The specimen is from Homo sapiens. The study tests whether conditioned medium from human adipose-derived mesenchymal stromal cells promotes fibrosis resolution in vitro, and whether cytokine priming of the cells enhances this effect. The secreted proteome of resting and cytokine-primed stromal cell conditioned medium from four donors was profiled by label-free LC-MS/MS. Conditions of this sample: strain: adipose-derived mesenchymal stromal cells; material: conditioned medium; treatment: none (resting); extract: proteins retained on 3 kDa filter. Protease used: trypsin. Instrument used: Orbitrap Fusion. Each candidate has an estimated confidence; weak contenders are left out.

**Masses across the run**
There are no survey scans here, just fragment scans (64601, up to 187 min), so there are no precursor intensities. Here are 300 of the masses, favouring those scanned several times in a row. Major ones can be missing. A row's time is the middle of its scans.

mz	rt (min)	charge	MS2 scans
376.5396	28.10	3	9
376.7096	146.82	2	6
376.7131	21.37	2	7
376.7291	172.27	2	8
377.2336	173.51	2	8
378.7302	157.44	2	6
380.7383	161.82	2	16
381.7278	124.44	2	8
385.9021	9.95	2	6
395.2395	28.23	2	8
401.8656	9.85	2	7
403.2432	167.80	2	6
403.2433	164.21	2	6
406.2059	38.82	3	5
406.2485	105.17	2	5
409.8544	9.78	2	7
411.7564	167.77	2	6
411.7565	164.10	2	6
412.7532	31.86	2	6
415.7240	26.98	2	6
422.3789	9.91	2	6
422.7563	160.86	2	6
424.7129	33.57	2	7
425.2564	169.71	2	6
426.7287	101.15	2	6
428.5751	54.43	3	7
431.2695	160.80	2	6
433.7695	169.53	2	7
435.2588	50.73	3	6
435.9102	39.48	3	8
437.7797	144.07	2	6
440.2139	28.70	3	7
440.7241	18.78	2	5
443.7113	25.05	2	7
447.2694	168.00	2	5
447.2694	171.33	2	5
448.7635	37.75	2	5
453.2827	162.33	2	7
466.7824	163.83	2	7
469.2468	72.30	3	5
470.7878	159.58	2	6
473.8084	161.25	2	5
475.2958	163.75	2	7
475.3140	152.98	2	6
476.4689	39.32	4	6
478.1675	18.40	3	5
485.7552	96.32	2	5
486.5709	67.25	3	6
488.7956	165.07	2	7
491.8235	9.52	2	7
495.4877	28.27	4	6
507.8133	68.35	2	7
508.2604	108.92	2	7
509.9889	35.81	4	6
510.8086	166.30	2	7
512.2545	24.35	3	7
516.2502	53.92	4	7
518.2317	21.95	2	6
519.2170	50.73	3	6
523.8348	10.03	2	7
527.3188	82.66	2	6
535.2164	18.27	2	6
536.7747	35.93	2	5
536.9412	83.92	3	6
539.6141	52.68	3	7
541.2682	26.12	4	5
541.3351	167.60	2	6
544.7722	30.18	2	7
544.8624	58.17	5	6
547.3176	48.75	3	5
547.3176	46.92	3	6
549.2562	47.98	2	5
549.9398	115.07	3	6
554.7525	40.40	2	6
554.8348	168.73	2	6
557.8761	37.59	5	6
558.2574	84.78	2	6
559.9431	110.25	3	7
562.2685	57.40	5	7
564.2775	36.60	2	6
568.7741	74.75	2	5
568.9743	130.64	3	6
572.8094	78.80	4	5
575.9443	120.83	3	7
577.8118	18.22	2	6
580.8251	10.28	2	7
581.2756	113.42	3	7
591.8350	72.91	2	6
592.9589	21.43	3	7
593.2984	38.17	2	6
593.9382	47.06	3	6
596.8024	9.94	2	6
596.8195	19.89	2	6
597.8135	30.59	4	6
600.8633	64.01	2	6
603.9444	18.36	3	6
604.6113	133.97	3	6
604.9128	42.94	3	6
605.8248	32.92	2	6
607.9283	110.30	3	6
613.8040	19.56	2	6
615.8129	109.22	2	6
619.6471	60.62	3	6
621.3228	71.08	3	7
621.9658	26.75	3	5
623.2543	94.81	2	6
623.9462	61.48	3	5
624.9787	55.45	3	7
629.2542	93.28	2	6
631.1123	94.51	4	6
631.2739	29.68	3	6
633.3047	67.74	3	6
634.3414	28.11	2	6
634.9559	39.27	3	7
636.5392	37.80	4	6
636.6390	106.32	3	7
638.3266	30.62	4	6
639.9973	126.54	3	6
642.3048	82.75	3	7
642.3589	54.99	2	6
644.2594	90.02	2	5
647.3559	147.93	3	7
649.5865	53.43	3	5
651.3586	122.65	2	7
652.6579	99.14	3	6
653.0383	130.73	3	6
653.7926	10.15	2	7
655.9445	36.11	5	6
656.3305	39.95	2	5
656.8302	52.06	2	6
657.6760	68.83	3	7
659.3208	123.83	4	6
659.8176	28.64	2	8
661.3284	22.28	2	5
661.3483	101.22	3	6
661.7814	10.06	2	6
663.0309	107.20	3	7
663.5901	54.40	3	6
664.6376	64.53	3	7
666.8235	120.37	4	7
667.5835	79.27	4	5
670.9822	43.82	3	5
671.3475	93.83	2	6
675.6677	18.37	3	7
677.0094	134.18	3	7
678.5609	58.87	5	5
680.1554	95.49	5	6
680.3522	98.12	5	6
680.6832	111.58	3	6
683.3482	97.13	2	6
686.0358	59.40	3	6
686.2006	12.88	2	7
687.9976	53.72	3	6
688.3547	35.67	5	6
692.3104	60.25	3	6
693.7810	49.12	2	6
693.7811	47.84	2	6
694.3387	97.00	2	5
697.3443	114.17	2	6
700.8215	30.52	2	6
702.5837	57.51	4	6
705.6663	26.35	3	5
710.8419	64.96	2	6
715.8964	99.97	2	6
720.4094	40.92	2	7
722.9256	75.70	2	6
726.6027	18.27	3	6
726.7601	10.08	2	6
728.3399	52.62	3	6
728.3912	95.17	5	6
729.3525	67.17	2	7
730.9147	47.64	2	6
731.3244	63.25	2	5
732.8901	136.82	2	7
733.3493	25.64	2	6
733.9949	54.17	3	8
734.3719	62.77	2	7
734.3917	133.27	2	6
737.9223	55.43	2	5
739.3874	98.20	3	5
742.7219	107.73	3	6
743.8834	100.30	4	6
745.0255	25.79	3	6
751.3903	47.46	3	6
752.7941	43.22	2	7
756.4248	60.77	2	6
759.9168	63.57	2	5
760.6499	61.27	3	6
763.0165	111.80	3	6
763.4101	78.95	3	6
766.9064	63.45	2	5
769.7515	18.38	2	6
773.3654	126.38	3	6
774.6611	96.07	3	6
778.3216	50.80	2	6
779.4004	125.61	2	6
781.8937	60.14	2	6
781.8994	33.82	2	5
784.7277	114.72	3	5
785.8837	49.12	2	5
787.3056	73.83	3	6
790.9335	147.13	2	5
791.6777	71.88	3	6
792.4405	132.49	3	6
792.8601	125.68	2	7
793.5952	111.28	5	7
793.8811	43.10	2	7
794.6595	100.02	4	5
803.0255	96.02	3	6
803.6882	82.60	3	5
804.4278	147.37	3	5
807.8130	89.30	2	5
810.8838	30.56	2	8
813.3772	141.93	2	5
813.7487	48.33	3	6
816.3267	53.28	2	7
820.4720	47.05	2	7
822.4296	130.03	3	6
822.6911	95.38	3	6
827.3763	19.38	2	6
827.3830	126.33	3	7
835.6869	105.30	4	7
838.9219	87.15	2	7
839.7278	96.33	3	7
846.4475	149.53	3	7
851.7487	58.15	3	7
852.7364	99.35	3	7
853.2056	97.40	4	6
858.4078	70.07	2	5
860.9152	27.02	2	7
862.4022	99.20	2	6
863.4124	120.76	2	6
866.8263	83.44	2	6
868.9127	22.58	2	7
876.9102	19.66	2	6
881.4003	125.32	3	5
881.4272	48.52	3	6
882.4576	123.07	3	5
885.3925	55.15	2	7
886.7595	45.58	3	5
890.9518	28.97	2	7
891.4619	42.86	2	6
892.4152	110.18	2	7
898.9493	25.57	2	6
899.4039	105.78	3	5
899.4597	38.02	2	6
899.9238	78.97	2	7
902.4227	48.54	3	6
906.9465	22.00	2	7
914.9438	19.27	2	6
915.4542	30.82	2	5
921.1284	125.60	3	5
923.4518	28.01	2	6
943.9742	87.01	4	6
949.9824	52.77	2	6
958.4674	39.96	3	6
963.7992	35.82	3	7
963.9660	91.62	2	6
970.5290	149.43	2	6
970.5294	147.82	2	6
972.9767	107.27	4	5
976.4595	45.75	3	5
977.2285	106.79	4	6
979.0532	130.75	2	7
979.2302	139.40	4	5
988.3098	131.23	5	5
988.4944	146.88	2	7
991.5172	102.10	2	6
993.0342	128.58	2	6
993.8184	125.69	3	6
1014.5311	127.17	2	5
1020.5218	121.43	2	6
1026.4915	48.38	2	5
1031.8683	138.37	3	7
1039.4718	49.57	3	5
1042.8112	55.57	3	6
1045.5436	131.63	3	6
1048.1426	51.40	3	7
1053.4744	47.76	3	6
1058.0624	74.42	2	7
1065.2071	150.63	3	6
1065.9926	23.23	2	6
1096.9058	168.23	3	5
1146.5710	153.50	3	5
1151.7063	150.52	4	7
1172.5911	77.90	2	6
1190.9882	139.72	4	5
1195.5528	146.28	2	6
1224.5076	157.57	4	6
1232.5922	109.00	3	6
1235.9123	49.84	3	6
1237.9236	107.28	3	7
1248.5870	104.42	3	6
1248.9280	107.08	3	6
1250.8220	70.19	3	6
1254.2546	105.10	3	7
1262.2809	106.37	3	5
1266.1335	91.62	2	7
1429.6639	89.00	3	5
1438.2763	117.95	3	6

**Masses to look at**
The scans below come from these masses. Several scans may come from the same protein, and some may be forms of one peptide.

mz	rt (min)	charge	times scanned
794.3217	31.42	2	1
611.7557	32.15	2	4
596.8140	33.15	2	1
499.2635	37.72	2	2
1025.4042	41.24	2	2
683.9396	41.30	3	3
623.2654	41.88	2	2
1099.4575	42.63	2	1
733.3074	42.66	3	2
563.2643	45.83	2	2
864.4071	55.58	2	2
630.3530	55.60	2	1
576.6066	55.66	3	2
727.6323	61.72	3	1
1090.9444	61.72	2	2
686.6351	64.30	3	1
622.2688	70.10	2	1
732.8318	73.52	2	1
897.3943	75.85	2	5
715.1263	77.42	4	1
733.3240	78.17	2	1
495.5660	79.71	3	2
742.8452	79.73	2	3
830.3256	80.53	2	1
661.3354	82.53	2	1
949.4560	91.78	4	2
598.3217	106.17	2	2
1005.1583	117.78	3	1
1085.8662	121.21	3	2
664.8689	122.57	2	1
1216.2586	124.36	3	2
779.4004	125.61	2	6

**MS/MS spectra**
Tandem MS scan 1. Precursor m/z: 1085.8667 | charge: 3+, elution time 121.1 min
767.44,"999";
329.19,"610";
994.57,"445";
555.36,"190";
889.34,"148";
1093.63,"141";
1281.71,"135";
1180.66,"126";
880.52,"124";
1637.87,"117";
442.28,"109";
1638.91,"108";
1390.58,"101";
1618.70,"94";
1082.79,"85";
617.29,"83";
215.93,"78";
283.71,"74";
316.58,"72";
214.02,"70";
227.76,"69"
Top hit: ELSEEGDEPQYLDLPSTATSVNIPDLLPGR (confidence 90%)
From: Fibronectin (FN1, P02751)
Fragment matches:
329.19 → y3
442.28 → y4
555.36 → y5
767.44 → y7
880.52 → y8
994.57 → y9
1093.63 → y10
1180.66 → y11
1281.71 → y12
1637.87 → y16
889.34 → b8
1390.58 → b12
1618.70 → b14
617.29 → int PQYLD

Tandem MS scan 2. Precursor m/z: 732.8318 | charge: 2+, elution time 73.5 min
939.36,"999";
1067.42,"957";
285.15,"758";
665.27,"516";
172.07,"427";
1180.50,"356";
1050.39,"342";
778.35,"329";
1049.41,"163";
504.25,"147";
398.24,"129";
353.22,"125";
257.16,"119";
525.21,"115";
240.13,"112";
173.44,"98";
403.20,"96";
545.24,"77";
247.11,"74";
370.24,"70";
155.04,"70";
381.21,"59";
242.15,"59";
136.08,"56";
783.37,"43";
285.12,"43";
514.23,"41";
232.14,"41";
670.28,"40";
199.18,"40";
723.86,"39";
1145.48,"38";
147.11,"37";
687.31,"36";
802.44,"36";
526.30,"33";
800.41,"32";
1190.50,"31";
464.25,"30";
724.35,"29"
Top hit: GNLLQC[Carboxymethyl]IC[Carboxymethyl]TGNGR (confidence 99%)
From: Fibronectin (FN1, P02751)
Fragment matches:
232.14 → y2
403.20 → y4
504.25 → y5
665.27 → y6
778.35 → y7
939.36 → y8
1067.42 → y9
1180.50 → y10
172.07 → b2
285.15 → b3
398.24 → b4
526.30 → b5
687.31 → b6
1049.41 → y9-H2O
1050.39 → y9-NH3
525.21 → y9-H2O++
155.04 → b2-NH3
381.21 → b4-NH3
670.28 → b6-NH3
783.37 → b7-NH3
257.16 → a3
370.24 → a4
242.15 → int LQ

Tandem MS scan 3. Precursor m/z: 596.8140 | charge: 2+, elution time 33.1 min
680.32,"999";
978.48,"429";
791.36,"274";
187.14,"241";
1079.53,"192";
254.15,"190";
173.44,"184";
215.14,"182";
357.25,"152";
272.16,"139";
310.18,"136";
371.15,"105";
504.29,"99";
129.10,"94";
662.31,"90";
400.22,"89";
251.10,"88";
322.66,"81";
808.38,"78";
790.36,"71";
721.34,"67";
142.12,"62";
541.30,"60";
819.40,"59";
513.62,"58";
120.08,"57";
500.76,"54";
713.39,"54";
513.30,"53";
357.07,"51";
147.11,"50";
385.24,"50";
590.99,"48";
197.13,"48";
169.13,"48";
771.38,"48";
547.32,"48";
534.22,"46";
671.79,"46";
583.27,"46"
Top hit: ITGLQPGTDYK (confidence 99%)
From: Fibronectin (FN1, P02751)
Fragment matches:
147.11 → y1
310.18 → y2
583.27 → y5
680.32 → y6
808.38 → y7
978.48 → y9
1079.53 → y10
215.14 → b2
272.16 → b3
385.24 → b4
513.30 → b5
129.10 → y1-H2O
662.31 → y6-H2O
790.36 → y7-H2O
791.36 → y7-NH3
197.13 → b2-H2O
254.15 → b3-H2O
187.14 → a2
357.25 → a4
371.15 → int PGTD
400.22 → int TGLQ

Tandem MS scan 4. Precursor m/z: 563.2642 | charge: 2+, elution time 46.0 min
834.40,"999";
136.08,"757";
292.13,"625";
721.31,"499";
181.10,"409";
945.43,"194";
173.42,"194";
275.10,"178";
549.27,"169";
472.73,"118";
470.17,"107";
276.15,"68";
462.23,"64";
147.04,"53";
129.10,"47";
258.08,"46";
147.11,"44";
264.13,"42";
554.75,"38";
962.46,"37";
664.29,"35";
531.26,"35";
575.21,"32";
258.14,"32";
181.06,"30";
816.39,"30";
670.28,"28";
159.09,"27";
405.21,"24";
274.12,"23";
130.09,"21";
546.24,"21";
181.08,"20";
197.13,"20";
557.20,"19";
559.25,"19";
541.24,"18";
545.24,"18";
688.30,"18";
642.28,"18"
Top hit: YQIGDSWEK (confidence 99%)
From: Fibronectin (FN1, P02751)
Fragment matches:
147.11 → y1
276.15 → y2
549.27 → y4
721.31 → y6
834.40 → y7
962.46 → y8
292.13 → b2
405.21 → b3
462.23 → b4
664.29 → b6
129.10 → y1-H2O
130.09 → y1-NH3
258.14 → y2-H2O
531.26 → y4-H2O
816.39 → y7-H2O
945.43 → y8-NH3
472.73 → y8-H2O++
274.12 → b2-H2O
275.10 → b2-NH3
559.25 → b5-H2O
264.13 → a2
554.75 → precursor-NH3++
136.08 → Y immonium
159.09 → W immonium

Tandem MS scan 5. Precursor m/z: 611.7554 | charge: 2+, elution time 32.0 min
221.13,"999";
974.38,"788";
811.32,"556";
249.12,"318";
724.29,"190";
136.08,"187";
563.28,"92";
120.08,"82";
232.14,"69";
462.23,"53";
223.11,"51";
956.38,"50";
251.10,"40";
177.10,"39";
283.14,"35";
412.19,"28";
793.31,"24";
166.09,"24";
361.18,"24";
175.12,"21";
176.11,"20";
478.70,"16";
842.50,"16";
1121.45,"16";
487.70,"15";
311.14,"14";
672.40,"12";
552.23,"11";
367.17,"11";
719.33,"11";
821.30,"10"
Top hit: TFYSC[Carboxymethyl]TTEGR (confidence 99%)
From: Fibronectin (FN1, P02751)
Fragment matches:
175.12 → y1
232.14 → y2
361.18 → y3
462.23 → y4
563.28 → y5
724.29 → y6
811.32 → y7
974.38 → y8
487.70 → y8++
1121.45 → y9
249.12 → b2
412.19 → b3
793.31 → y7-H2O
956.38 → y8-H2O
478.70 → y8-H2O++
552.23 → y9-H2O++
221.13 → a2
223.11 → int YS-CO
251.10 → int YS
283.14 → int FY-CO
311.14 → int FY
120.08 → F immonium
136.08 → Y immonium

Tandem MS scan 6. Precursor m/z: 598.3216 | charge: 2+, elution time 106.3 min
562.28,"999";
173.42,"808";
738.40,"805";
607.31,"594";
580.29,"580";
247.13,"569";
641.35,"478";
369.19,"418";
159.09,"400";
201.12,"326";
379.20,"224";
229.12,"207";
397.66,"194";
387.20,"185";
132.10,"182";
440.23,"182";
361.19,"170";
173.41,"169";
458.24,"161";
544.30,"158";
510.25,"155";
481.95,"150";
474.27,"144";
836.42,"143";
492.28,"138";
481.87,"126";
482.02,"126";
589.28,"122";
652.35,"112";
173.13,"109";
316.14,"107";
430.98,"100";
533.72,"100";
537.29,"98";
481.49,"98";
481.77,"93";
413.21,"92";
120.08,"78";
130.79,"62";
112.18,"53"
Top hit: VTWAPPPSIDL (confidence 99%)
From: Fibronectin (FN1, P02751)
Fragment matches:
132.10 → y1
247.13 → y2
544.30 → y5
641.35 → y6
738.40 → y7
201.12 → b2
387.20 → b3
458.24 → b4
652.35 → b6
836.42 → b8
229.12 → y2-H2O
369.19 → b3-H2O
440.23 → b4-H2O
537.29 → b5-H2O
173.13 → a2
379.20 → int PPPS
492.28 → int PPPSI
510.25 → int PPSID
607.31 → int PPPSID
159.09 → W immonium

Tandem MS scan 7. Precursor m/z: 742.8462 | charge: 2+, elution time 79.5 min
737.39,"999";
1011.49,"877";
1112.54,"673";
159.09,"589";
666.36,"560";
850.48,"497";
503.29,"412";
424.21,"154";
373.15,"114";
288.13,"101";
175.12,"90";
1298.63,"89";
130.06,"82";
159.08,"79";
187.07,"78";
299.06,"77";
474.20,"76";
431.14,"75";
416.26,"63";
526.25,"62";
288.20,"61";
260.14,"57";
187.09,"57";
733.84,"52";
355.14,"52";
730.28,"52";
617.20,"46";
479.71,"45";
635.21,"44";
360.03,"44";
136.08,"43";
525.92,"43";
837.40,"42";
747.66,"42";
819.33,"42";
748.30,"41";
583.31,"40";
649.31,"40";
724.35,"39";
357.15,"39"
Top hit: GEWTC[Carboxymethyl]IAYSQLR (confidence 99%)
From: Fibronectin (FN1, P02751)
Fragment matches:
175.12 → y1
288.20 → y2
416.26 → y3
503.29 → y4
666.36 → y5
737.39 → y6
850.48 → y7
1011.49 → y8
1112.54 → y9
1298.63 → y10
187.07 → b2
373.15 → b3
474.20 → b4
635.21 → b5
748.30 → b6
819.33 → b7
355.14 → b3-H2O
617.20 → b5-H2O
730.28 → b6-H2O
159.08 → a2
733.84 → precursor-H2O++
260.14 → int WT-CO
288.13 → int WT
136.08 → Y immonium
159.09 → W immonium

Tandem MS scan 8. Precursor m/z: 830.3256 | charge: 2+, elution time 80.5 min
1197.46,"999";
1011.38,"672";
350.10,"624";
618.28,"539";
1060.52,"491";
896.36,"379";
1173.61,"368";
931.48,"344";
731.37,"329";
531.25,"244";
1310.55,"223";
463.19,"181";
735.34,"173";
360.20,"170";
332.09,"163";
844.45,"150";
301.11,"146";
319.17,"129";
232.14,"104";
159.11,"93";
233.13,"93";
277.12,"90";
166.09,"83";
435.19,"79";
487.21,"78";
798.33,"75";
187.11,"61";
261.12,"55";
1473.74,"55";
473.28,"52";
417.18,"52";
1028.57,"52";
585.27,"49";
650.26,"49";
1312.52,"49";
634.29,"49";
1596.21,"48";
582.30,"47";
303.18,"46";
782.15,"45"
Top hit: DSM[Oxidation]IWDC[Carboxymethyl]TC[Carboxymethyl]IGAGR (confidence 99%)
From: Fibronectin (FN1, P02751)
Fragment matches:
232.14 → y2
303.18 → y3
360.20 → y4
473.28 → y5
634.29 → y6
735.34 → y7
896.36 → y8
1011.38 → y9
1197.46 → y10
1310.55 → y11
350.10 → b3
463.19 → b4
332.09 → b3-H2O
435.19 → a4
798.33 → precursor-CH4SO++
233.13 → int M[Oxidation]I-CO
261.12 → int M[Oxidation]I

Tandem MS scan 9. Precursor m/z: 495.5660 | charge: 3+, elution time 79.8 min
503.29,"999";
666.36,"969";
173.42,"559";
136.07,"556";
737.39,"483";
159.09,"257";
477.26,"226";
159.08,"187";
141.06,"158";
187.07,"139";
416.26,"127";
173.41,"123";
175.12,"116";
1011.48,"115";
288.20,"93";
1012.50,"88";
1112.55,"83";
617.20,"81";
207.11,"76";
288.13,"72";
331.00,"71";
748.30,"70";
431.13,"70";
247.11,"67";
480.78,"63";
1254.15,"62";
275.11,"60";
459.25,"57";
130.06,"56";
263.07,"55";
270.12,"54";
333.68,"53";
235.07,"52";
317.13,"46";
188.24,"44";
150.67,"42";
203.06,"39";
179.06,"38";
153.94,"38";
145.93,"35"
The same neutral mass as scan 7, in a different charge state and at about the same time. The peaks in common include scan 7's y1, y2, y3, y4, y5, y6, y8 and y9.
Top hit: GEWTC[Carboxymethyl]IAYSQLR (confidence 99%)
From: Fibronectin (FN1, P02751)
Fragment matches:
175.12 → y1
288.20 → y2
416.26 → y3
503.29 → y4
666.36 → y5
333.68 → y5++
737.39 → y6
1011.48 → y8
1112.55 → y9
187.07 → b2
748.30 → b6
617.20 → b5-H2O
159.08 → a2
247.11 → int C[Carboxymethyl]I-CO
263.07 → int TC[Carboxymethyl]
270.12 → int WT-H2O
275.11 → int C[Carboxymethyl]I
288.13 → int WT
136.07 → Y immonium
159.09 → W immonium

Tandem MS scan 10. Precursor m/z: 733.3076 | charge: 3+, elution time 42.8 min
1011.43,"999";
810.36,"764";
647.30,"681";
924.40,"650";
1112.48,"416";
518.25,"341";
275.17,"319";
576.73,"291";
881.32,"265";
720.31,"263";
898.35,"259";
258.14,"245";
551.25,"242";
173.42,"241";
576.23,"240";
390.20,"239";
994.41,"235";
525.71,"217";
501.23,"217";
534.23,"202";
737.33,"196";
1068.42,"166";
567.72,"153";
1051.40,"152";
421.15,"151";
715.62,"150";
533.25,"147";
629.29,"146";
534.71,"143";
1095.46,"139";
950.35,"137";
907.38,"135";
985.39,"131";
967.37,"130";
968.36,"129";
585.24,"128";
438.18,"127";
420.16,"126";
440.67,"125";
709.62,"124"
Top hit: QDGHLWC[Carboxymethyl]STTSNYEQDQK (confidence 99%)
From: Fibronectin (FN1, P02751)
Fragment matches:
275.17 → y2
390.20 → y3
518.25 → y4
647.30 → y5
810.36 → y6
924.40 → y7
1011.43 → y8
1112.48 → y9
551.25 → b5
737.33 → b6
898.35 → b7
985.39 → b8
258.14 → y2-NH3
501.23 → y4-NH3
629.29 → y5-H2O
907.38 → y7-NH3
994.41 → y8-NH3
1095.46 → y9-NH3
420.16 → b4-H2O
421.15 → b4-NH3
533.25 → b5-H2O
534.23 → b5-NH3
720.31 → b6-NH3
881.32 → b7-NH3
440.67 → b7-H2O++
967.37 → b8-H2O
968.36 → b8-NH3
1068.42 → b9-H2O
534.71 → b9-H2O++
585.24 → b10-H2O++

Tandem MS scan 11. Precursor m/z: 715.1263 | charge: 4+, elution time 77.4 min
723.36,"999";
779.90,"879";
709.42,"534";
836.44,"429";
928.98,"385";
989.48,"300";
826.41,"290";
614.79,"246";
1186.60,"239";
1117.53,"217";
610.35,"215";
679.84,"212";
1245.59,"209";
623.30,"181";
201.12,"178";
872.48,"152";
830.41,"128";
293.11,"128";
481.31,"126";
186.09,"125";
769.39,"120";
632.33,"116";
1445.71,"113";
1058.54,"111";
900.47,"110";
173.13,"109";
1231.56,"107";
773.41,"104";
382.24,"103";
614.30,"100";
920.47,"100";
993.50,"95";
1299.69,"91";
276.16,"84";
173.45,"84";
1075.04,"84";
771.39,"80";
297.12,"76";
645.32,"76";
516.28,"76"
Top hit: GLK[Carboxymethyl]PGVVYEGQLISIQQYGHQEVTR (confidence 70%)
From: Fibronectin (FN1, P02751), if the peptide is right
Fragment matches:
276.16 → y2
632.33 → y5
769.39 → y6
826.41 → y7
989.48 → y8
1117.53 → y9
1245.59 → y10
623.30 → y10++
679.84 → y11++
1445.71 → y12
723.36 → y12++
779.90 → y13++
836.44 → y14++
900.47 → y15++
928.98 → y16++
993.50 → y17++
1075.04 → y18++
610.35 → b6
709.42 → b7
872.48 → b8
1058.54 → b10
1186.60 → b11
1299.69 → b12
614.30 → y10-H2O++
614.79 → y10-NH3++
771.39 → y13-NH3++
920.47 → y16-NH3++
173.13 → int IS-CO
186.09 → int GQ
201.12 → int IS
293.11 → int YE
516.28 → int PGVVY
645.32 → int PGVVYE

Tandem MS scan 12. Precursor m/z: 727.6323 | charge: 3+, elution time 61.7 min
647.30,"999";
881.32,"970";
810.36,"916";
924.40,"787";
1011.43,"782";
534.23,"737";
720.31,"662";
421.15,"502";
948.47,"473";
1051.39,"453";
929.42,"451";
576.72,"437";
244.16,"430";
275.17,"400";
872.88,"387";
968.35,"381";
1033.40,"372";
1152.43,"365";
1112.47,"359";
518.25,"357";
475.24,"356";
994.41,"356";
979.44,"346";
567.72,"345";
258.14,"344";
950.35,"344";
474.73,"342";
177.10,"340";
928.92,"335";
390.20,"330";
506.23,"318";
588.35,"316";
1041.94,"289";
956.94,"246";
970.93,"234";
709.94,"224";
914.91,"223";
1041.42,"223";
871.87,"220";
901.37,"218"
Compared with scan 10, the neutral mass is about 17.03 Da lighter. The peaks in common include that scan's y2, y3, y4, y5, y6, y7, y8 and y9. Moved by the same mass: that scan's b5 to 534.23, b6 to 720.31, b7 to 881.32, b8 to 968.35.
Top hit: [Gln->pyro-Glu]-QDGHLWC[Carboxymethyl]STTSNYEQDQK (confidence 99%)
From: Fibronectin (FN1, P02751)
Fragment matches:
275.17 → y2
390.20 → y3
518.25 → y4
647.30 → y5
810.36 → y6
924.40 → y7
1011.43 → y8
1112.47 → y9
421.15 → b4
534.23 → b5
720.31 → b6
881.32 → b7
968.35 → b8
258.14 → y2-NH3
994.41 → y8-NH3
871.87 → y14-H2O++
950.35 → b8-H2O
1051.39 → b9-H2O
1152.43 → b10-H2O
576.72 → b10-H2O++
506.23 → a5

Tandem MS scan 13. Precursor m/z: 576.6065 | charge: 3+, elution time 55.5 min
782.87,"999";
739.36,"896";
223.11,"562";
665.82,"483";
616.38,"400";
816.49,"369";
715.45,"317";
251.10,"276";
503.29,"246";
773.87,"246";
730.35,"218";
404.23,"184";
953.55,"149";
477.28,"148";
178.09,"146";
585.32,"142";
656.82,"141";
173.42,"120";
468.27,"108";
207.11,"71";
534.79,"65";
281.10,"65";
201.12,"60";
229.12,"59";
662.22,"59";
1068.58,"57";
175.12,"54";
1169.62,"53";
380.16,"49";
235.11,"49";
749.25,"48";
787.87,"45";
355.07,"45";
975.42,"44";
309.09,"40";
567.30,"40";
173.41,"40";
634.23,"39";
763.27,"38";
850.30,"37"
Top hit: YSFC[Carboxymethyl]TDHTVLVQTR (confidence 99%)
From: Fibronectin (FN1, P02751)
Fragment matches:
175.12 → y1
404.23 → y3
503.29 → y4
616.38 → y5
715.45 → y6
816.49 → y7
953.55 → y8
477.28 → y8++
1068.58 → y9
534.79 → y9++
1169.62 → y10
585.32 → y10++
665.82 → y11++
739.36 → y12++
782.87 → y13++
251.10 → b2
468.27 → y8-H2O++
656.82 → y11-H2O++
730.35 → y12-H2O++
773.87 → y13-H2O++
380.16 → b3-H2O
223.11 → a2
201.12 → int TV
207.11 → int SF-CO
235.11 → int SF
281.10 → int FC[Carboxymethyl]-CO
309.09 → int FC[Carboxymethyl]

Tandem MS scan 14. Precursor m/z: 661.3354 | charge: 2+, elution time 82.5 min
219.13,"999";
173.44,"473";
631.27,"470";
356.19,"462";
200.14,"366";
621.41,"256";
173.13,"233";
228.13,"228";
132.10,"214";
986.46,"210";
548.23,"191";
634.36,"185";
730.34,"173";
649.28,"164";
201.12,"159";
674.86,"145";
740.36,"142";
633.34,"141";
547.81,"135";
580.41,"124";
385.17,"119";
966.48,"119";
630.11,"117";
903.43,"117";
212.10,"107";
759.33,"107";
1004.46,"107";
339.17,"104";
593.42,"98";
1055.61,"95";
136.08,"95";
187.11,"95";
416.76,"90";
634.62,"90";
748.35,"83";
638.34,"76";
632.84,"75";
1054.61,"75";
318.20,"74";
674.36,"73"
Top hit: NLQPASEYTVSL (confidence 99%)
From: Fibronectin (FN1, P02751)
Fragment matches:
132.10 → y1
219.13 → y2
318.20 → y3
966.48 → y9
228.13 → b2
356.19 → b3
740.36 → b7
903.43 → b8
1004.46 → b9
201.12 → y2-H2O
339.17 → b3-NH3
986.46 → b9-H2O
200.14 → a2
187.11 → int VS
385.17 → int PASE
548.23 → int PASEY
649.28 → int PASEYT
136.08 → Y immonium

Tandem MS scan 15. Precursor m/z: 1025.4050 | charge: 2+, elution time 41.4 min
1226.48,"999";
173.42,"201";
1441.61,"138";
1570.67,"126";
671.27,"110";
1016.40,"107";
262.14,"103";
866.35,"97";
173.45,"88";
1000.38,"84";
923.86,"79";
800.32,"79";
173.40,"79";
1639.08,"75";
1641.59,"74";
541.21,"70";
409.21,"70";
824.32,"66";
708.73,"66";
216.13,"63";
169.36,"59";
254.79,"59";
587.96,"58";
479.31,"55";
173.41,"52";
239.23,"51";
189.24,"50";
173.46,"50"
Top hit: GFNC[Carboxymethyl]ESKPEAEETC[Carboxymethyl]FDK (confidence 99%)
From: Fibronectin (FN1, P02751)
Fragment matches:
262.14 → y2
409.21 → y3
671.27 → y5
800.32 → y6
1000.38 → y8
1226.48 → y10
1441.61 → y12
1570.67 → y13
866.35 → y14++
824.32 → b7
1641.59 → b14
1016.40 → precursor-H2O++
216.13 → int SK

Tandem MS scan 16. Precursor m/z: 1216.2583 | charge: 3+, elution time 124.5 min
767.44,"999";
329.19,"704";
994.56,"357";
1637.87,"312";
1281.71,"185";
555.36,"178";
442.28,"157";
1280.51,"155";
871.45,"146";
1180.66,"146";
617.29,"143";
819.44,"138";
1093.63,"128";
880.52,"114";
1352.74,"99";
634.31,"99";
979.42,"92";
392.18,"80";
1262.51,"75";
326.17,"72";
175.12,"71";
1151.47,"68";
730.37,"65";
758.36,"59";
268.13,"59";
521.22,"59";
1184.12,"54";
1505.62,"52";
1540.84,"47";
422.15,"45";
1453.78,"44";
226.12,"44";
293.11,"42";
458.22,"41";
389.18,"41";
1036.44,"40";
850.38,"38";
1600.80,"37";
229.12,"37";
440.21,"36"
Relative to scan 1, this peptide measures about 391.17 Da heavier. The peaks in common include scan 1's y5, y7, y8, y9, y10, y11, y12 and y16. Moved by the same mass: that scan's b8 to 1280.51 (b11 here).
Top hit: VEYELSEEGDEPQYLDLPSTATSVNIPDLLPGR (confidence 99%)
From: Fibronectin (FN1, P02751)
Fragment matches:
175.12 → y1
329.19 → y3
442.28 → y4
555.36 → y5
767.44 → y7
880.52 → y8
994.56 → y9
1093.63 → y10
1180.66 → y11
1281.71 → y12
1352.74 → y13
1453.78 → y14
1540.84 → y15
1637.87 → y16
819.44 → y16++
1184.12 → y22++
229.12 → b2
392.18 → b3
521.22 → b4
634.31 → b5
850.38 → b7
979.42 → b8
1036.44 → b9
1151.47 → b10
1280.51 → b11
1505.62 → b13
1262.51 → b11-H2O
226.12 → int PQ
293.11 → int EY
326.17 → int DLP
389.18 → int PQY
422.15 → int EYE
440.21 → int NIPD
617.29 → int PQYLD
730.37 → int PQYLDL

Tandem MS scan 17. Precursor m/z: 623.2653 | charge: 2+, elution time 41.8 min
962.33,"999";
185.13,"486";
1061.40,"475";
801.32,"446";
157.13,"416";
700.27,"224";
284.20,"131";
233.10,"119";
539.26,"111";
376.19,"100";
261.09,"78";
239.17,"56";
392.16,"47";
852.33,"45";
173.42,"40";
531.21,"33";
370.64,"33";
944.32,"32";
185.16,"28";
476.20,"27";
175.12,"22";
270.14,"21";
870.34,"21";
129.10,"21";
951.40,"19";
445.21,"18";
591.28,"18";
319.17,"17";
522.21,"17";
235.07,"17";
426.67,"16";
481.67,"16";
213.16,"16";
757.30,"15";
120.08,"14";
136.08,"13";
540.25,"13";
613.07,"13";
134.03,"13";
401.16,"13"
Top hit: ALVC[Carboxymethyl]TC[Carboxymethyl]YGGSR (confidence 99%)
From: Fibronectin (FN1, P02751)
Fragment matches:
175.12 → y1
319.17 → y3
376.19 → y4
539.26 → y5
700.27 → y6
801.32 → y7
401.16 → y7++
962.33 → y8
481.67 → y8++
1061.40 → y9
531.21 → y9++
185.13 → b2
284.20 → b3
445.21 → b4
870.34 → b7
392.16 → y7-H2O++
944.32 → y8-H2O
522.21 → y9-H2O++
852.33 → b7-H2O
157.13 → a2
185.16 → int LV-CO
213.16 → int LV
233.10 → int VC[Carboxymethyl]-CO
261.09 → int VC[Carboxymethyl]
136.08 → Y immonium

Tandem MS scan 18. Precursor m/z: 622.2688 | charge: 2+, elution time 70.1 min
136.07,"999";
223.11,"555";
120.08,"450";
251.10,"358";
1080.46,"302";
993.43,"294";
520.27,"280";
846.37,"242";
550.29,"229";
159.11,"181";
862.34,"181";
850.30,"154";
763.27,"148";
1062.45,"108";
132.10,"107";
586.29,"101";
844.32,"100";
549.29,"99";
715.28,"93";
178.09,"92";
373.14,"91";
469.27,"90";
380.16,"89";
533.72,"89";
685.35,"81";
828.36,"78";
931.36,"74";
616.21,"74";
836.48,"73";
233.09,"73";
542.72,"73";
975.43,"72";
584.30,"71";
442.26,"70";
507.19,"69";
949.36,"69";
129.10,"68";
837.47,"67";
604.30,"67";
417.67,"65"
Relative to scan 13, this peptide measures about 484.27 Da lighter. Recurring here: that scan's b2. Shifted by that mass: scan 13's y5 to 132.10 (y1 here), y8 to 469.27 (y4 here), y9 to 584.30 (y5 here), y10 to 685.35 (y6 here).
Top hit: YSFC[Carboxymethyl]TDHTVL (confidence 99%)
From: Fibronectin (FN1, P02751)
Fragment matches:
132.10 → y1
469.27 → y4
584.30 → y5
685.35 → y6
846.37 → y7
993.43 → y8
1080.46 → y9
251.10 → b2
828.36 → y7-H2O
975.43 → y8-H2O
1062.45 → y9-H2O
233.09 → b2-H2O
380.16 → b3-H2O
223.11 → a2
120.08 → F immonium
136.07 → Y immonium

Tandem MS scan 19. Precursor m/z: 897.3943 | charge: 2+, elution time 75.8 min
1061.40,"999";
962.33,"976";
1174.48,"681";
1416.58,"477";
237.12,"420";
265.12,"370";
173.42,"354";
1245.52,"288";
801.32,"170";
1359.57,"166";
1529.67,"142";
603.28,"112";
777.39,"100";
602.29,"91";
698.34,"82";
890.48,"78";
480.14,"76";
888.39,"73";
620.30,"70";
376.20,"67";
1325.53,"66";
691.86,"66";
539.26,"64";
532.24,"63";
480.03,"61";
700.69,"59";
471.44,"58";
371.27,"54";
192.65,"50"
Against scan 17, the neutral mass is about 548.26 Da heavier. Recurring here: that scan's y4, y5, y7, y8 and y9.
Top hit: TYLGNALVC[Carboxymethyl]TC[Carboxymethyl]YGGSR (confidence 99%)
From: Fibronectin (FN1, P02751)
Fragment matches:
376.20 → y4
539.26 → y5
801.32 → y7
962.33 → y8
1061.40 → y9
1174.48 → y10
1245.52 → y11
1359.57 → y12
1416.58 → y13
1529.67 → y14
265.12 → b2
620.30 → b6
532.24 → b5-NH3
602.29 → b6-H2O
603.28 → b6-NH3
237.12 → a2
888.39 → precursor-H2O++

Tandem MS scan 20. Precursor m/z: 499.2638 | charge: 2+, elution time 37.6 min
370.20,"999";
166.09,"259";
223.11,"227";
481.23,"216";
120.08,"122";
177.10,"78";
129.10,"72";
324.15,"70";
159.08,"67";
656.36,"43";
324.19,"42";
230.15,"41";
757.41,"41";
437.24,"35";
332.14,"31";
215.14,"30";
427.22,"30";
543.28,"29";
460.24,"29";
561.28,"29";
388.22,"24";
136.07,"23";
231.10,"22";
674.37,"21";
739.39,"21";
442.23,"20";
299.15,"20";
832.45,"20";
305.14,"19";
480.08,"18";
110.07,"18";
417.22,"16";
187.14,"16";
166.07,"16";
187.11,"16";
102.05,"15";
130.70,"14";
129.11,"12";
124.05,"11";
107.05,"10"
Top hit: TKTETITGF (confidence 99%)
From: Fibronectin (FN1, P02751)
Fragment matches:
166.09 → y1
223.11 → y2
324.15 → y3
437.24 → y4
230.15 → b2
460.24 → b4
561.28 → b5
674.37 → b6
832.45 → b8
442.23 → b4-H2O
656.36 → b6-H2O
757.41 → b7-H2O
332.14 → int TET
102.05 → E immonium
120.08 → F immonium

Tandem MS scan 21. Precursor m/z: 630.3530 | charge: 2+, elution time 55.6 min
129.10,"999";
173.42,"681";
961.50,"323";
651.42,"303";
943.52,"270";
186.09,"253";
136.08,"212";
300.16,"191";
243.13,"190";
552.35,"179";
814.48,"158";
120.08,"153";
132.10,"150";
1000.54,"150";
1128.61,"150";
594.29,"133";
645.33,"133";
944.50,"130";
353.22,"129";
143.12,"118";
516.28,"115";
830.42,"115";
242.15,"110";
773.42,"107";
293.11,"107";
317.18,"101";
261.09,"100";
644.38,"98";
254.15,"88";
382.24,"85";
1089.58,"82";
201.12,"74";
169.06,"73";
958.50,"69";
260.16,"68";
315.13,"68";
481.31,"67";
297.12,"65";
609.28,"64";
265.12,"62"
Top hit: GLKPGVVYEGQL (confidence 99%)
From: Fibronectin (FN1, P02751)
Fragment matches:
132.10 → y1
260.16 → y2
317.18 → y3
609.28 → y5
961.50 → y9
1089.58 → y10
552.35 → b6
651.42 → b7
814.48 → b8
943.52 → b9
1000.54 → b10
1128.61 → b11
242.15 → y2-H2O
243.13 → y2-NH3
300.16 → y3-NH3
143.12 → a2
186.09 → int GQ
254.15 → int PGV
265.12 → int YE-CO
293.11 → int YE
297.12 → int EGQ-H2O
315.13 → int EGQ
353.22 → int PGVV
382.24 → int KPGV
516.28 → int PGVVY
645.33 → int PGVVYE
136.08 → Y immonium

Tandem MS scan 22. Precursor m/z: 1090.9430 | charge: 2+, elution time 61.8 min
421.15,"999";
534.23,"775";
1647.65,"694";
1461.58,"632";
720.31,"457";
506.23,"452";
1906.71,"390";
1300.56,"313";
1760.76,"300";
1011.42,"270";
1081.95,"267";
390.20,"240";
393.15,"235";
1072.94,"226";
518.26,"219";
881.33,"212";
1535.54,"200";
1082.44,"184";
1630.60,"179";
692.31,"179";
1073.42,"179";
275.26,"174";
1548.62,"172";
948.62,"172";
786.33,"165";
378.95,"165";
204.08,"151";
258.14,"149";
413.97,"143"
Same neutral mass as scan 12, in a different charge state and at about the same time. Recurring here: that scan's b4, b5, b6, b7, y3, y4 and y8.
Top hit: [Gln->pyro-Glu]-QDGHLWC[Carboxymethyl]STTSNYEQDQK (confidence 90%)
From: Fibronectin (FN1, P02751)
Fragment matches:
390.20 → y3
518.26 → y4
1011.42 → y8
1300.56 → y11
1461.58 → y12
1647.65 → y13
1760.76 → y14
421.15 → b4
534.23 → b5
720.31 → b6
881.33 → b7
1906.71 → b16
258.14 → y2-NH3
393.15 → a4
506.23 → a5
692.31 → a6
1081.95 → precursor-H2O++
1082.44 → precursor-NH3++

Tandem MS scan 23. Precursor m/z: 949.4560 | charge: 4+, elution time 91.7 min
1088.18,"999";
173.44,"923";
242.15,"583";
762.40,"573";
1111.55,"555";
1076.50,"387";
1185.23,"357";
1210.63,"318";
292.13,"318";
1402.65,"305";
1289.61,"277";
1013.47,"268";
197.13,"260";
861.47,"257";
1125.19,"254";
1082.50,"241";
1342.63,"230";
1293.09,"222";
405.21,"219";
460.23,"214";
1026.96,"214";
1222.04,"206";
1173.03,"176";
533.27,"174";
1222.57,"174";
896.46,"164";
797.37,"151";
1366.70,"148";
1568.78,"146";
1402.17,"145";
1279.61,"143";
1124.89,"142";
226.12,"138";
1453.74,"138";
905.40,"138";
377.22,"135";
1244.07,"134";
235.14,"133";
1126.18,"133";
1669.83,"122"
Top hit: AAVYQPQPHPQPPPYGHC[Carboxymethyl]VTDSGVVYSVGMQWLK (confidence 90%)
From: Fibronectin (FN1, P02751)
Fragment matches:
762.40 → y6
861.47 → y7
1111.55 → y9
1210.63 → y10
1453.74 → y13
1568.78 → y14
1669.83 → y15
1289.61 → y23++
1402.17 → y25++
1088.18 → y29+++
1185.23 → y31+++
242.15 → b3
405.21 → b4
533.27 → b5
1293.09 → b24++
1342.63 → b25++
377.22 → a4
226.12 → int QP
292.13 → int YQ
460.23 → int PQPH

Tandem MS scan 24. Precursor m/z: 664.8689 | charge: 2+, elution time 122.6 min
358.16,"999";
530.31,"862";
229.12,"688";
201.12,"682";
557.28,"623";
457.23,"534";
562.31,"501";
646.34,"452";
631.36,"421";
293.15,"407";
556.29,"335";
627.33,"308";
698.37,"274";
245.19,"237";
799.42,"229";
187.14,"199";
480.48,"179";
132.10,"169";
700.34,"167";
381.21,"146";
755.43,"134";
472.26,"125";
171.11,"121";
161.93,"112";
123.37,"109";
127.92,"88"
Top hit: DLEVVAATPTSLL (confidence 99%)
From: Fibronectin (FN1, P02751)
Fragment matches:
132.10 → y1
245.19 → y2
530.31 → y5
631.36 → y6
229.12 → b2
358.16 → b3
457.23 → b4
556.29 → b5
627.33 → b6
698.37 → b7
799.42 → b8
755.43 → y8-H2O
201.12 → a2
171.11 → int VA

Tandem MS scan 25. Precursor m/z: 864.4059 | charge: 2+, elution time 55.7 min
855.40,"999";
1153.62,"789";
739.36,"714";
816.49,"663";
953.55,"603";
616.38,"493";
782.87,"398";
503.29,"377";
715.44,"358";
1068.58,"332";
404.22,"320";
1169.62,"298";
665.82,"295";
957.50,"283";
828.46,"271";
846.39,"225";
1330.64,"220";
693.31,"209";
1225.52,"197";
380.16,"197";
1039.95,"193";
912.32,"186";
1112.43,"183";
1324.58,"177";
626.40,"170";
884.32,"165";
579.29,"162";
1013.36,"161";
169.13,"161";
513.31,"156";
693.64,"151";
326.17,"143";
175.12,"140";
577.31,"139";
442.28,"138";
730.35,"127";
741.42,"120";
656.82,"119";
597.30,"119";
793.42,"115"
Same neutral mass as scan 13, at another charge and at about the same time. Shared peaks include that scan's y6, y7, y8, y9, y10, y11++, y12++ and y13++.
Top hit: YSFC[Carboxymethyl]TDHTVLVQTR (confidence 99%)
From: Fibronectin (FN1, P02751)
Fragment matches:
175.12 → y1
404.22 → y3
503.29 → y4
616.38 → y5
715.44 → y6
816.49 → y7
953.55 → y8
1068.58 → y9
1169.62 → y10
1330.64 → y11
665.82 → y11++
739.36 → y12++
782.87 → y13++
912.32 → b7
1013.36 → b8
1112.43 → b9
1225.52 → b10
1324.58 → b11
656.82 → y11-H2O++
730.35 → y12-H2O++
380.16 → b3-H2O
884.32 → a7
855.40 → precursor-H2O++

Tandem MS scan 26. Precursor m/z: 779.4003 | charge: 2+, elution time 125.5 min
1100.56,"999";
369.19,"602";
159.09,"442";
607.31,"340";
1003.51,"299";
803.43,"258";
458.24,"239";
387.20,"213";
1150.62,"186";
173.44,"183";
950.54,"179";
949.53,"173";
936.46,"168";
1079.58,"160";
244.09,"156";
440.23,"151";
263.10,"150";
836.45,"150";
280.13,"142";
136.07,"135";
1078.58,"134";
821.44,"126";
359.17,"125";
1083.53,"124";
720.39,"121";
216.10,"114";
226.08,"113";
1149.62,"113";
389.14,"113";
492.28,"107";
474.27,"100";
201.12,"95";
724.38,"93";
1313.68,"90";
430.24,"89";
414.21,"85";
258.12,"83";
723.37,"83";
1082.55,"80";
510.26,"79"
Against scan 6, this peptide measures about 362.16 Da heavier. Shared peaks include that scan's b2, b3 and b4. Moved by the same mass: that scan's y6 to 1003.51 (y9 here), y7 to 1100.56 (y10 here).
Top hit: VTWAPPPSIDLTNF (confidence 90%)
From: Fibronectin (FN1, P02751)
Fragment matches:
280.13 → y2
1003.51 → y9
1100.56 → y10
201.12 → b2
387.20 → b3
458.24 → b4
263.10 → y2-NH3
1082.55 → y10-H2O
1083.53 → y10-NH3
369.19 → b3-H2O
440.23 → b4-H2O
430.24 → a4
216.10 → int TN
258.12 → int WA
359.17 → int TWA
492.28 → int PPPSI
510.26 → int PPSID
607.31 → int PPPSID
159.09 → W immonium

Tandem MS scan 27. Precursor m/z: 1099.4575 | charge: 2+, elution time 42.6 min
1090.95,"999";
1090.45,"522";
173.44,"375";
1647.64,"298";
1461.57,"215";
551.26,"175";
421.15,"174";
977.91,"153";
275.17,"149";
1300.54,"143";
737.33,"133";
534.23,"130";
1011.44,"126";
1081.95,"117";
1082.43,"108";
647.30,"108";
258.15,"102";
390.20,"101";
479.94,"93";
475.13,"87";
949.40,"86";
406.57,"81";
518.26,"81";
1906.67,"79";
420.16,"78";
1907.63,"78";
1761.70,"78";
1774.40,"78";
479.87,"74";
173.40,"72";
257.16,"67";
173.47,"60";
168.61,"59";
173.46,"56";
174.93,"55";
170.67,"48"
The same neutral mass as scan 10, in a different charge state and at about the same time. Shared peaks include scan 10's b5, b6, y2, y3, y4, y5 and y8.
Top hit: QDGHLWC[Carboxymethyl]STTSNYEQDQK (confidence 99%)
From: Fibronectin (FN1, P02751)
Fragment matches:
275.17 → y2
390.20 → y3
518.26 → y4
647.30 → y5
1011.44 → y8
1461.57 → y12
1647.64 → y13
949.40 → y15++
977.91 → y16++
551.26 → b5
737.33 → b6
257.16 → y2-H2O
258.15 → y2-NH3
420.16 → b4-H2O
421.15 → b4-NH3
534.23 → b5-NH3
1090.45 → precursor-H2O++
1090.95 → precursor-NH3++

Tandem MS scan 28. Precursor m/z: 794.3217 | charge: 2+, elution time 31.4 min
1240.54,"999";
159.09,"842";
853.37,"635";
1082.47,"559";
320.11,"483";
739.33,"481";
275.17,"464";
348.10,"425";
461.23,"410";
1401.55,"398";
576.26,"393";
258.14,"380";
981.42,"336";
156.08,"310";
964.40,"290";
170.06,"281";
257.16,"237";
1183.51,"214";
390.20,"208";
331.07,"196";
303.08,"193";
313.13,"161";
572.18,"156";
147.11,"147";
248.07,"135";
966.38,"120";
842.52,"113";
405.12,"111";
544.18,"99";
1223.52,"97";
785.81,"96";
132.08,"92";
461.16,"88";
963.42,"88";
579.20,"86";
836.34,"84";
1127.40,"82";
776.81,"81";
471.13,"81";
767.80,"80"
Top hit: WC[Carboxymethyl]GTTQNYDADQK (confidence 99%)
From: Fibronectin (FN1, P02751)
Fragment matches:
147.11 → y1
275.17 → y2
390.20 → y3
461.23 → y4
576.26 → y5
739.33 → y6
853.37 → y7
981.42 → y8
1082.47 → y9
1183.51 → y10
1240.54 → y11
1401.55 → y12
348.10 → b2
405.12 → b3
1127.40 → b9
257.16 → y2-H2O
258.14 → y2-NH3
836.34 → y7-NH3
963.42 → y8-H2O
964.40 → y8-NH3
1223.52 → y11-NH3
320.11 → a2
785.81 → precursor-NH3++
159.09 → W immonium

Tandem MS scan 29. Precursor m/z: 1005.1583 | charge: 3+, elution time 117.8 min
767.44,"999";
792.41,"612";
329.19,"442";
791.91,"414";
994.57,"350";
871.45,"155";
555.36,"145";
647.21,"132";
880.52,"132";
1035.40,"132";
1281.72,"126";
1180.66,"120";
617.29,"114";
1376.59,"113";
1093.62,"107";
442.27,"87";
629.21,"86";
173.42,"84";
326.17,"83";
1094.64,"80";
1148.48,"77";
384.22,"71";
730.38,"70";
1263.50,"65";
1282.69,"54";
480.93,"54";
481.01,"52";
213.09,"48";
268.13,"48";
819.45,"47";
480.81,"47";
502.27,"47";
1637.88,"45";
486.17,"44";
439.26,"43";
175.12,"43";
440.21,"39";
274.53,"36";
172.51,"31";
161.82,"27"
Against scan 1, the neutral mass is about 242.13 Da lighter. The peaks in common include scan 1's y5, y7, y8, y9, y10, y11, y12 and y16. Shifted by that mass: that scan's b8 to 647.21 (b6 here), b14 to 1376.59 (b12 here).
Top hit: SEEGDEPQYLDLPSTATSVNIPDLLPGR (confidence 99%)
From: Fibronectin (FN1, P02751)
Fragment matches:
175.12 → y1
329.19 → y3
442.27 → y4
555.36 → y5
767.44 → y7
384.22 → y7++
880.52 → y8
994.57 → y9
1093.62 → y10
1180.66 → y11
1281.72 → y12
1637.88 → y16
819.45 → y16++
647.21 → b6
1035.40 → b9
1148.48 → b10
1263.50 → b11
1376.59 → b12
629.21 → b6-H2O
213.09 → int PD
326.17 → int DLP
440.21 → int NIPD
617.29 → int PQYLD
730.38 → int PQYLDL

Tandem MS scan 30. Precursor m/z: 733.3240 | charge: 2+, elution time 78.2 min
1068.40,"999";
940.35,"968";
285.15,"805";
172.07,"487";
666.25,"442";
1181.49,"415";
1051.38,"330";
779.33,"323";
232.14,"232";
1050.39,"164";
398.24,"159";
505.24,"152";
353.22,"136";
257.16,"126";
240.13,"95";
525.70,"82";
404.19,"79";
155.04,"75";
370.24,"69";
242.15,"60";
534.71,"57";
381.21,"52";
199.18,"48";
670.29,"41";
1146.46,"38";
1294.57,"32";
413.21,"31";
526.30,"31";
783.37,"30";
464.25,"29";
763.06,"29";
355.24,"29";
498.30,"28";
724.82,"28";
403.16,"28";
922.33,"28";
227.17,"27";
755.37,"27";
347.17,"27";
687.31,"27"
Against scan 2, this peptide measures about 0.98 Da heavier. Recurring here: that scan's b2, b3, b4, b5, b6 and y2. Shifted by that mass: that scan's y4 to 404.19, y5 to 505.24, y6 to 666.25, y7 to 779.33, y8 to 940.35.
Top hit: GNLLQC[Carboxymethyl]IC[Carboxymethyl]TGN[Deamidated]GR (confidence 99%)
From: Fibronectin (FN1, P02751)
Fragment matches:
232.14 → y2
347.17 → y3
404.19 → y4
505.24 → y5
666.25 → y6
779.33 → y7
940.35 → y8
1068.40 → y9
534.71 → y9++
1181.49 → y10
1294.57 → y11
172.07 → b2
285.15 → b3
398.24 → b4
526.30 → b5
687.31 → b6
922.33 → y8-H2O
1050.39 → y9-H2O
1051.38 → y9-NH3
525.70 → y9-H2O++
155.04 → b2-NH3
381.21 → b4-NH3
670.29 → b6-NH3
783.37 → b7-NH3
257.16 → a3
370.24 → a4
498.30 → a5
724.82 → precursor-NH3++
199.18 → int LL-CO
227.17 → int LL
242.15 → int LQ
355.24 → int LLQ
403.16 → int LQC[Carboxymethyl]

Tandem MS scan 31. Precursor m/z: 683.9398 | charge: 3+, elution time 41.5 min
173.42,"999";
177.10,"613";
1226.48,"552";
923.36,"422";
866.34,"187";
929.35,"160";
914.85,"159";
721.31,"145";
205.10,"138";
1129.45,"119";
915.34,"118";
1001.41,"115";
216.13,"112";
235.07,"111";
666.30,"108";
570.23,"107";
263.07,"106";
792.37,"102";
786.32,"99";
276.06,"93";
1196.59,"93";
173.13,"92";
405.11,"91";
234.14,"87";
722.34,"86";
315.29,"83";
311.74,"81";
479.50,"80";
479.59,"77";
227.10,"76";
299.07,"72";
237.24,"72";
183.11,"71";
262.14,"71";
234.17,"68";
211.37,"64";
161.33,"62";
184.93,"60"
Same neutral mass as scan 15, at another charge and at about the same time. The peaks in common include that scan's y2, y10 and y14++.
Top hit: GFNC[Carboxymethyl]ESKPEAEETC[Carboxymethyl]FDK (confidence 99%)
From: Fibronectin (FN1, P02751)
Fragment matches:
262.14 → y2
570.23 → y4
929.35 → y7
1129.45 → y9
1226.48 → y10
721.31 → y12++
866.34 → y14++
923.36 → y15++
205.10 → b2
914.85 → y15-NH3++
177.10 → a2
216.13 → int SK
227.10 → int PE
235.07 → int TC[Carboxymethyl]-CO
263.07 → int TC[Carboxymethyl]
276.06 → int NC[Carboxymethyl]
405.11 → int NC[Carboxymethyl]E

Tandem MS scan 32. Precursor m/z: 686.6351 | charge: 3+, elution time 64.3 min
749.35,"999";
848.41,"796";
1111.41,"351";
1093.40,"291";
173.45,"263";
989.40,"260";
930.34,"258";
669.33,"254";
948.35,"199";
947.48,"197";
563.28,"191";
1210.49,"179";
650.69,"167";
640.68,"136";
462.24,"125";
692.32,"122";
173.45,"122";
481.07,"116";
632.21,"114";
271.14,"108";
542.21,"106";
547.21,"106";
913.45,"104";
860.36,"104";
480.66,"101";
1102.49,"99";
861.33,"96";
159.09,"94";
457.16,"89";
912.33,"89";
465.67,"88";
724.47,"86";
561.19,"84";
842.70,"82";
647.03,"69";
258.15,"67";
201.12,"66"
Top hit: C[Carboxymethyl]FDHAAGTSYVVGETWEK (confidence 99%)
From: Fibronectin (FN1, P02751)
Fragment matches:
462.24 → y3
563.28 → y4
692.32 → y5
749.35 → y6
848.41 → y7
947.48 → y8
561.19 → b4
632.21 → b5
861.33 → b8
948.35 → b9
1111.41 → b10
1210.49 → b11
258.15 → y2-H2O
669.33 → y12-H2O++
930.34 → b9-H2O
465.67 → b9-H2O++
1093.40 → b10-H2O
547.21 → b10-H2O++
159.09 → W immonium

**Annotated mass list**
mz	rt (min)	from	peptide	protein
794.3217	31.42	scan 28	WC[Carboxymethyl]GTTQNYDADQK	FN1
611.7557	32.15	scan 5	TFYSC[Carboxymethyl]TTEGR	FN1
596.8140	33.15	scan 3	ITGLQPGTDYK	FN1
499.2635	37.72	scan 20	TKTETITGF	FN1
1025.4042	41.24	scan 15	GFNC[Carboxymethyl]ESKPEAEETC[Carboxymethyl]FDK	FN1
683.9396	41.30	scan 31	GFNC[Carboxymethyl]ESKPEAEETC[Carboxymethyl]FDK	FN1
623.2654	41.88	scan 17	ALVC[Carboxymethyl]TC[Carboxymethyl]YGGSR	FN1
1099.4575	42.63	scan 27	QDGHLWC[Carboxymethyl]STTSNYEQDQK	FN1
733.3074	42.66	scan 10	QDGHLWC[Carboxymethyl]STTSNYEQDQK	FN1
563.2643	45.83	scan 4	YQIGDSWEK	FN1
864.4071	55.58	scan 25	YSFC[Carboxymethyl]TDHTVLVQTR	FN1
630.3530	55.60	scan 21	GLKPGVVYEGQL	FN1
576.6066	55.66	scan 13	YSFC[Carboxymethyl]TDHTVLVQTR	FN1
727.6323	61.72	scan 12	[Gln->pyro-Glu]-QDGHLWC[Carboxymethyl]STTSNYEQDQK	FN1
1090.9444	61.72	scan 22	[Gln->pyro-Glu]-QDGHLWC[Carboxymethyl]STTSNYEQDQK	FN1
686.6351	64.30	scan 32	C[Carboxymethyl]FDHAAGTSYVVGETWEK	FN1
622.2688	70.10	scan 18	YSFC[Carboxymethyl]TDHTVL	FN1
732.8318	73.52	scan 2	GNLLQC[Carboxymethyl]IC[Carboxymethyl]TGNGR	FN1
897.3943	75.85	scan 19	TYLGNALVC[Carboxymethyl]TC[Carboxymethyl]YGGSR	FN1
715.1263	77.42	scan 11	GLK[Carboxymethyl]PGVVYEGQLISIQQYGHQEVTR (uncertain)	FN1, if the peptide is right
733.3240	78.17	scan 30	GNLLQC[Carboxymethyl]IC[Carboxymethyl]TGN[Deamidated]GR	FN1
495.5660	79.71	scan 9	GEWTC[Carboxymethyl]IAYSQLR	FN1
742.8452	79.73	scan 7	GEWTC[Carboxymethyl]IAYSQLR	FN1
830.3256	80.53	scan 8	DSM[Oxidation]IWDC[Carboxymethyl]TC[Carboxymethyl]IGAGR	FN1
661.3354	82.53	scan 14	NLQPASEYTVSL	FN1
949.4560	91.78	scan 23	AAVYQPQPHPQPPPYGHC[Carboxymethyl]VTDSGVVYSVGMQWLK	FN1
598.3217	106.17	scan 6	VTWAPPPSIDL	FN1
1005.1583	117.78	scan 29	SEEGDEPQYLDLPSTATSVNIPDLLPGR	FN1
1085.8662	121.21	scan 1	ELSEEGDEPQYLDLPSTATSVNIPDLLPGR	FN1
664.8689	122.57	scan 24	DLEVVAATPTSLL	FN1
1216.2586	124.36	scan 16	VEYELSEEGDEPQYLDLPSTATSVNIPDLLPGR	FN1
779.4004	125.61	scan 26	VTWAPPPSIDLTNF	FN1

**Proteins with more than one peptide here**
- Scans 1, 2, 3, 4, 5, 6, 7, 8, 9, 10, 12, 13, 14, 15, 16, 17, 18, 19, 20, 21, 22, 23, 24, 25, 26, 27, 28, 29, 30, 31 and 32: 24 peptides of Fibronectin (FN1, P02751). These scans cover residues 68-100, 117-130, 186-203, 253-265, 291-324, 370-411, 445-457, 504-515, 570-578, 670-681, 752-784, 1055-1066, 1376-1389, 1544-1556, 1927-1935 and 1961-1971 of its 2477 residues. Scan 11 may belong here too.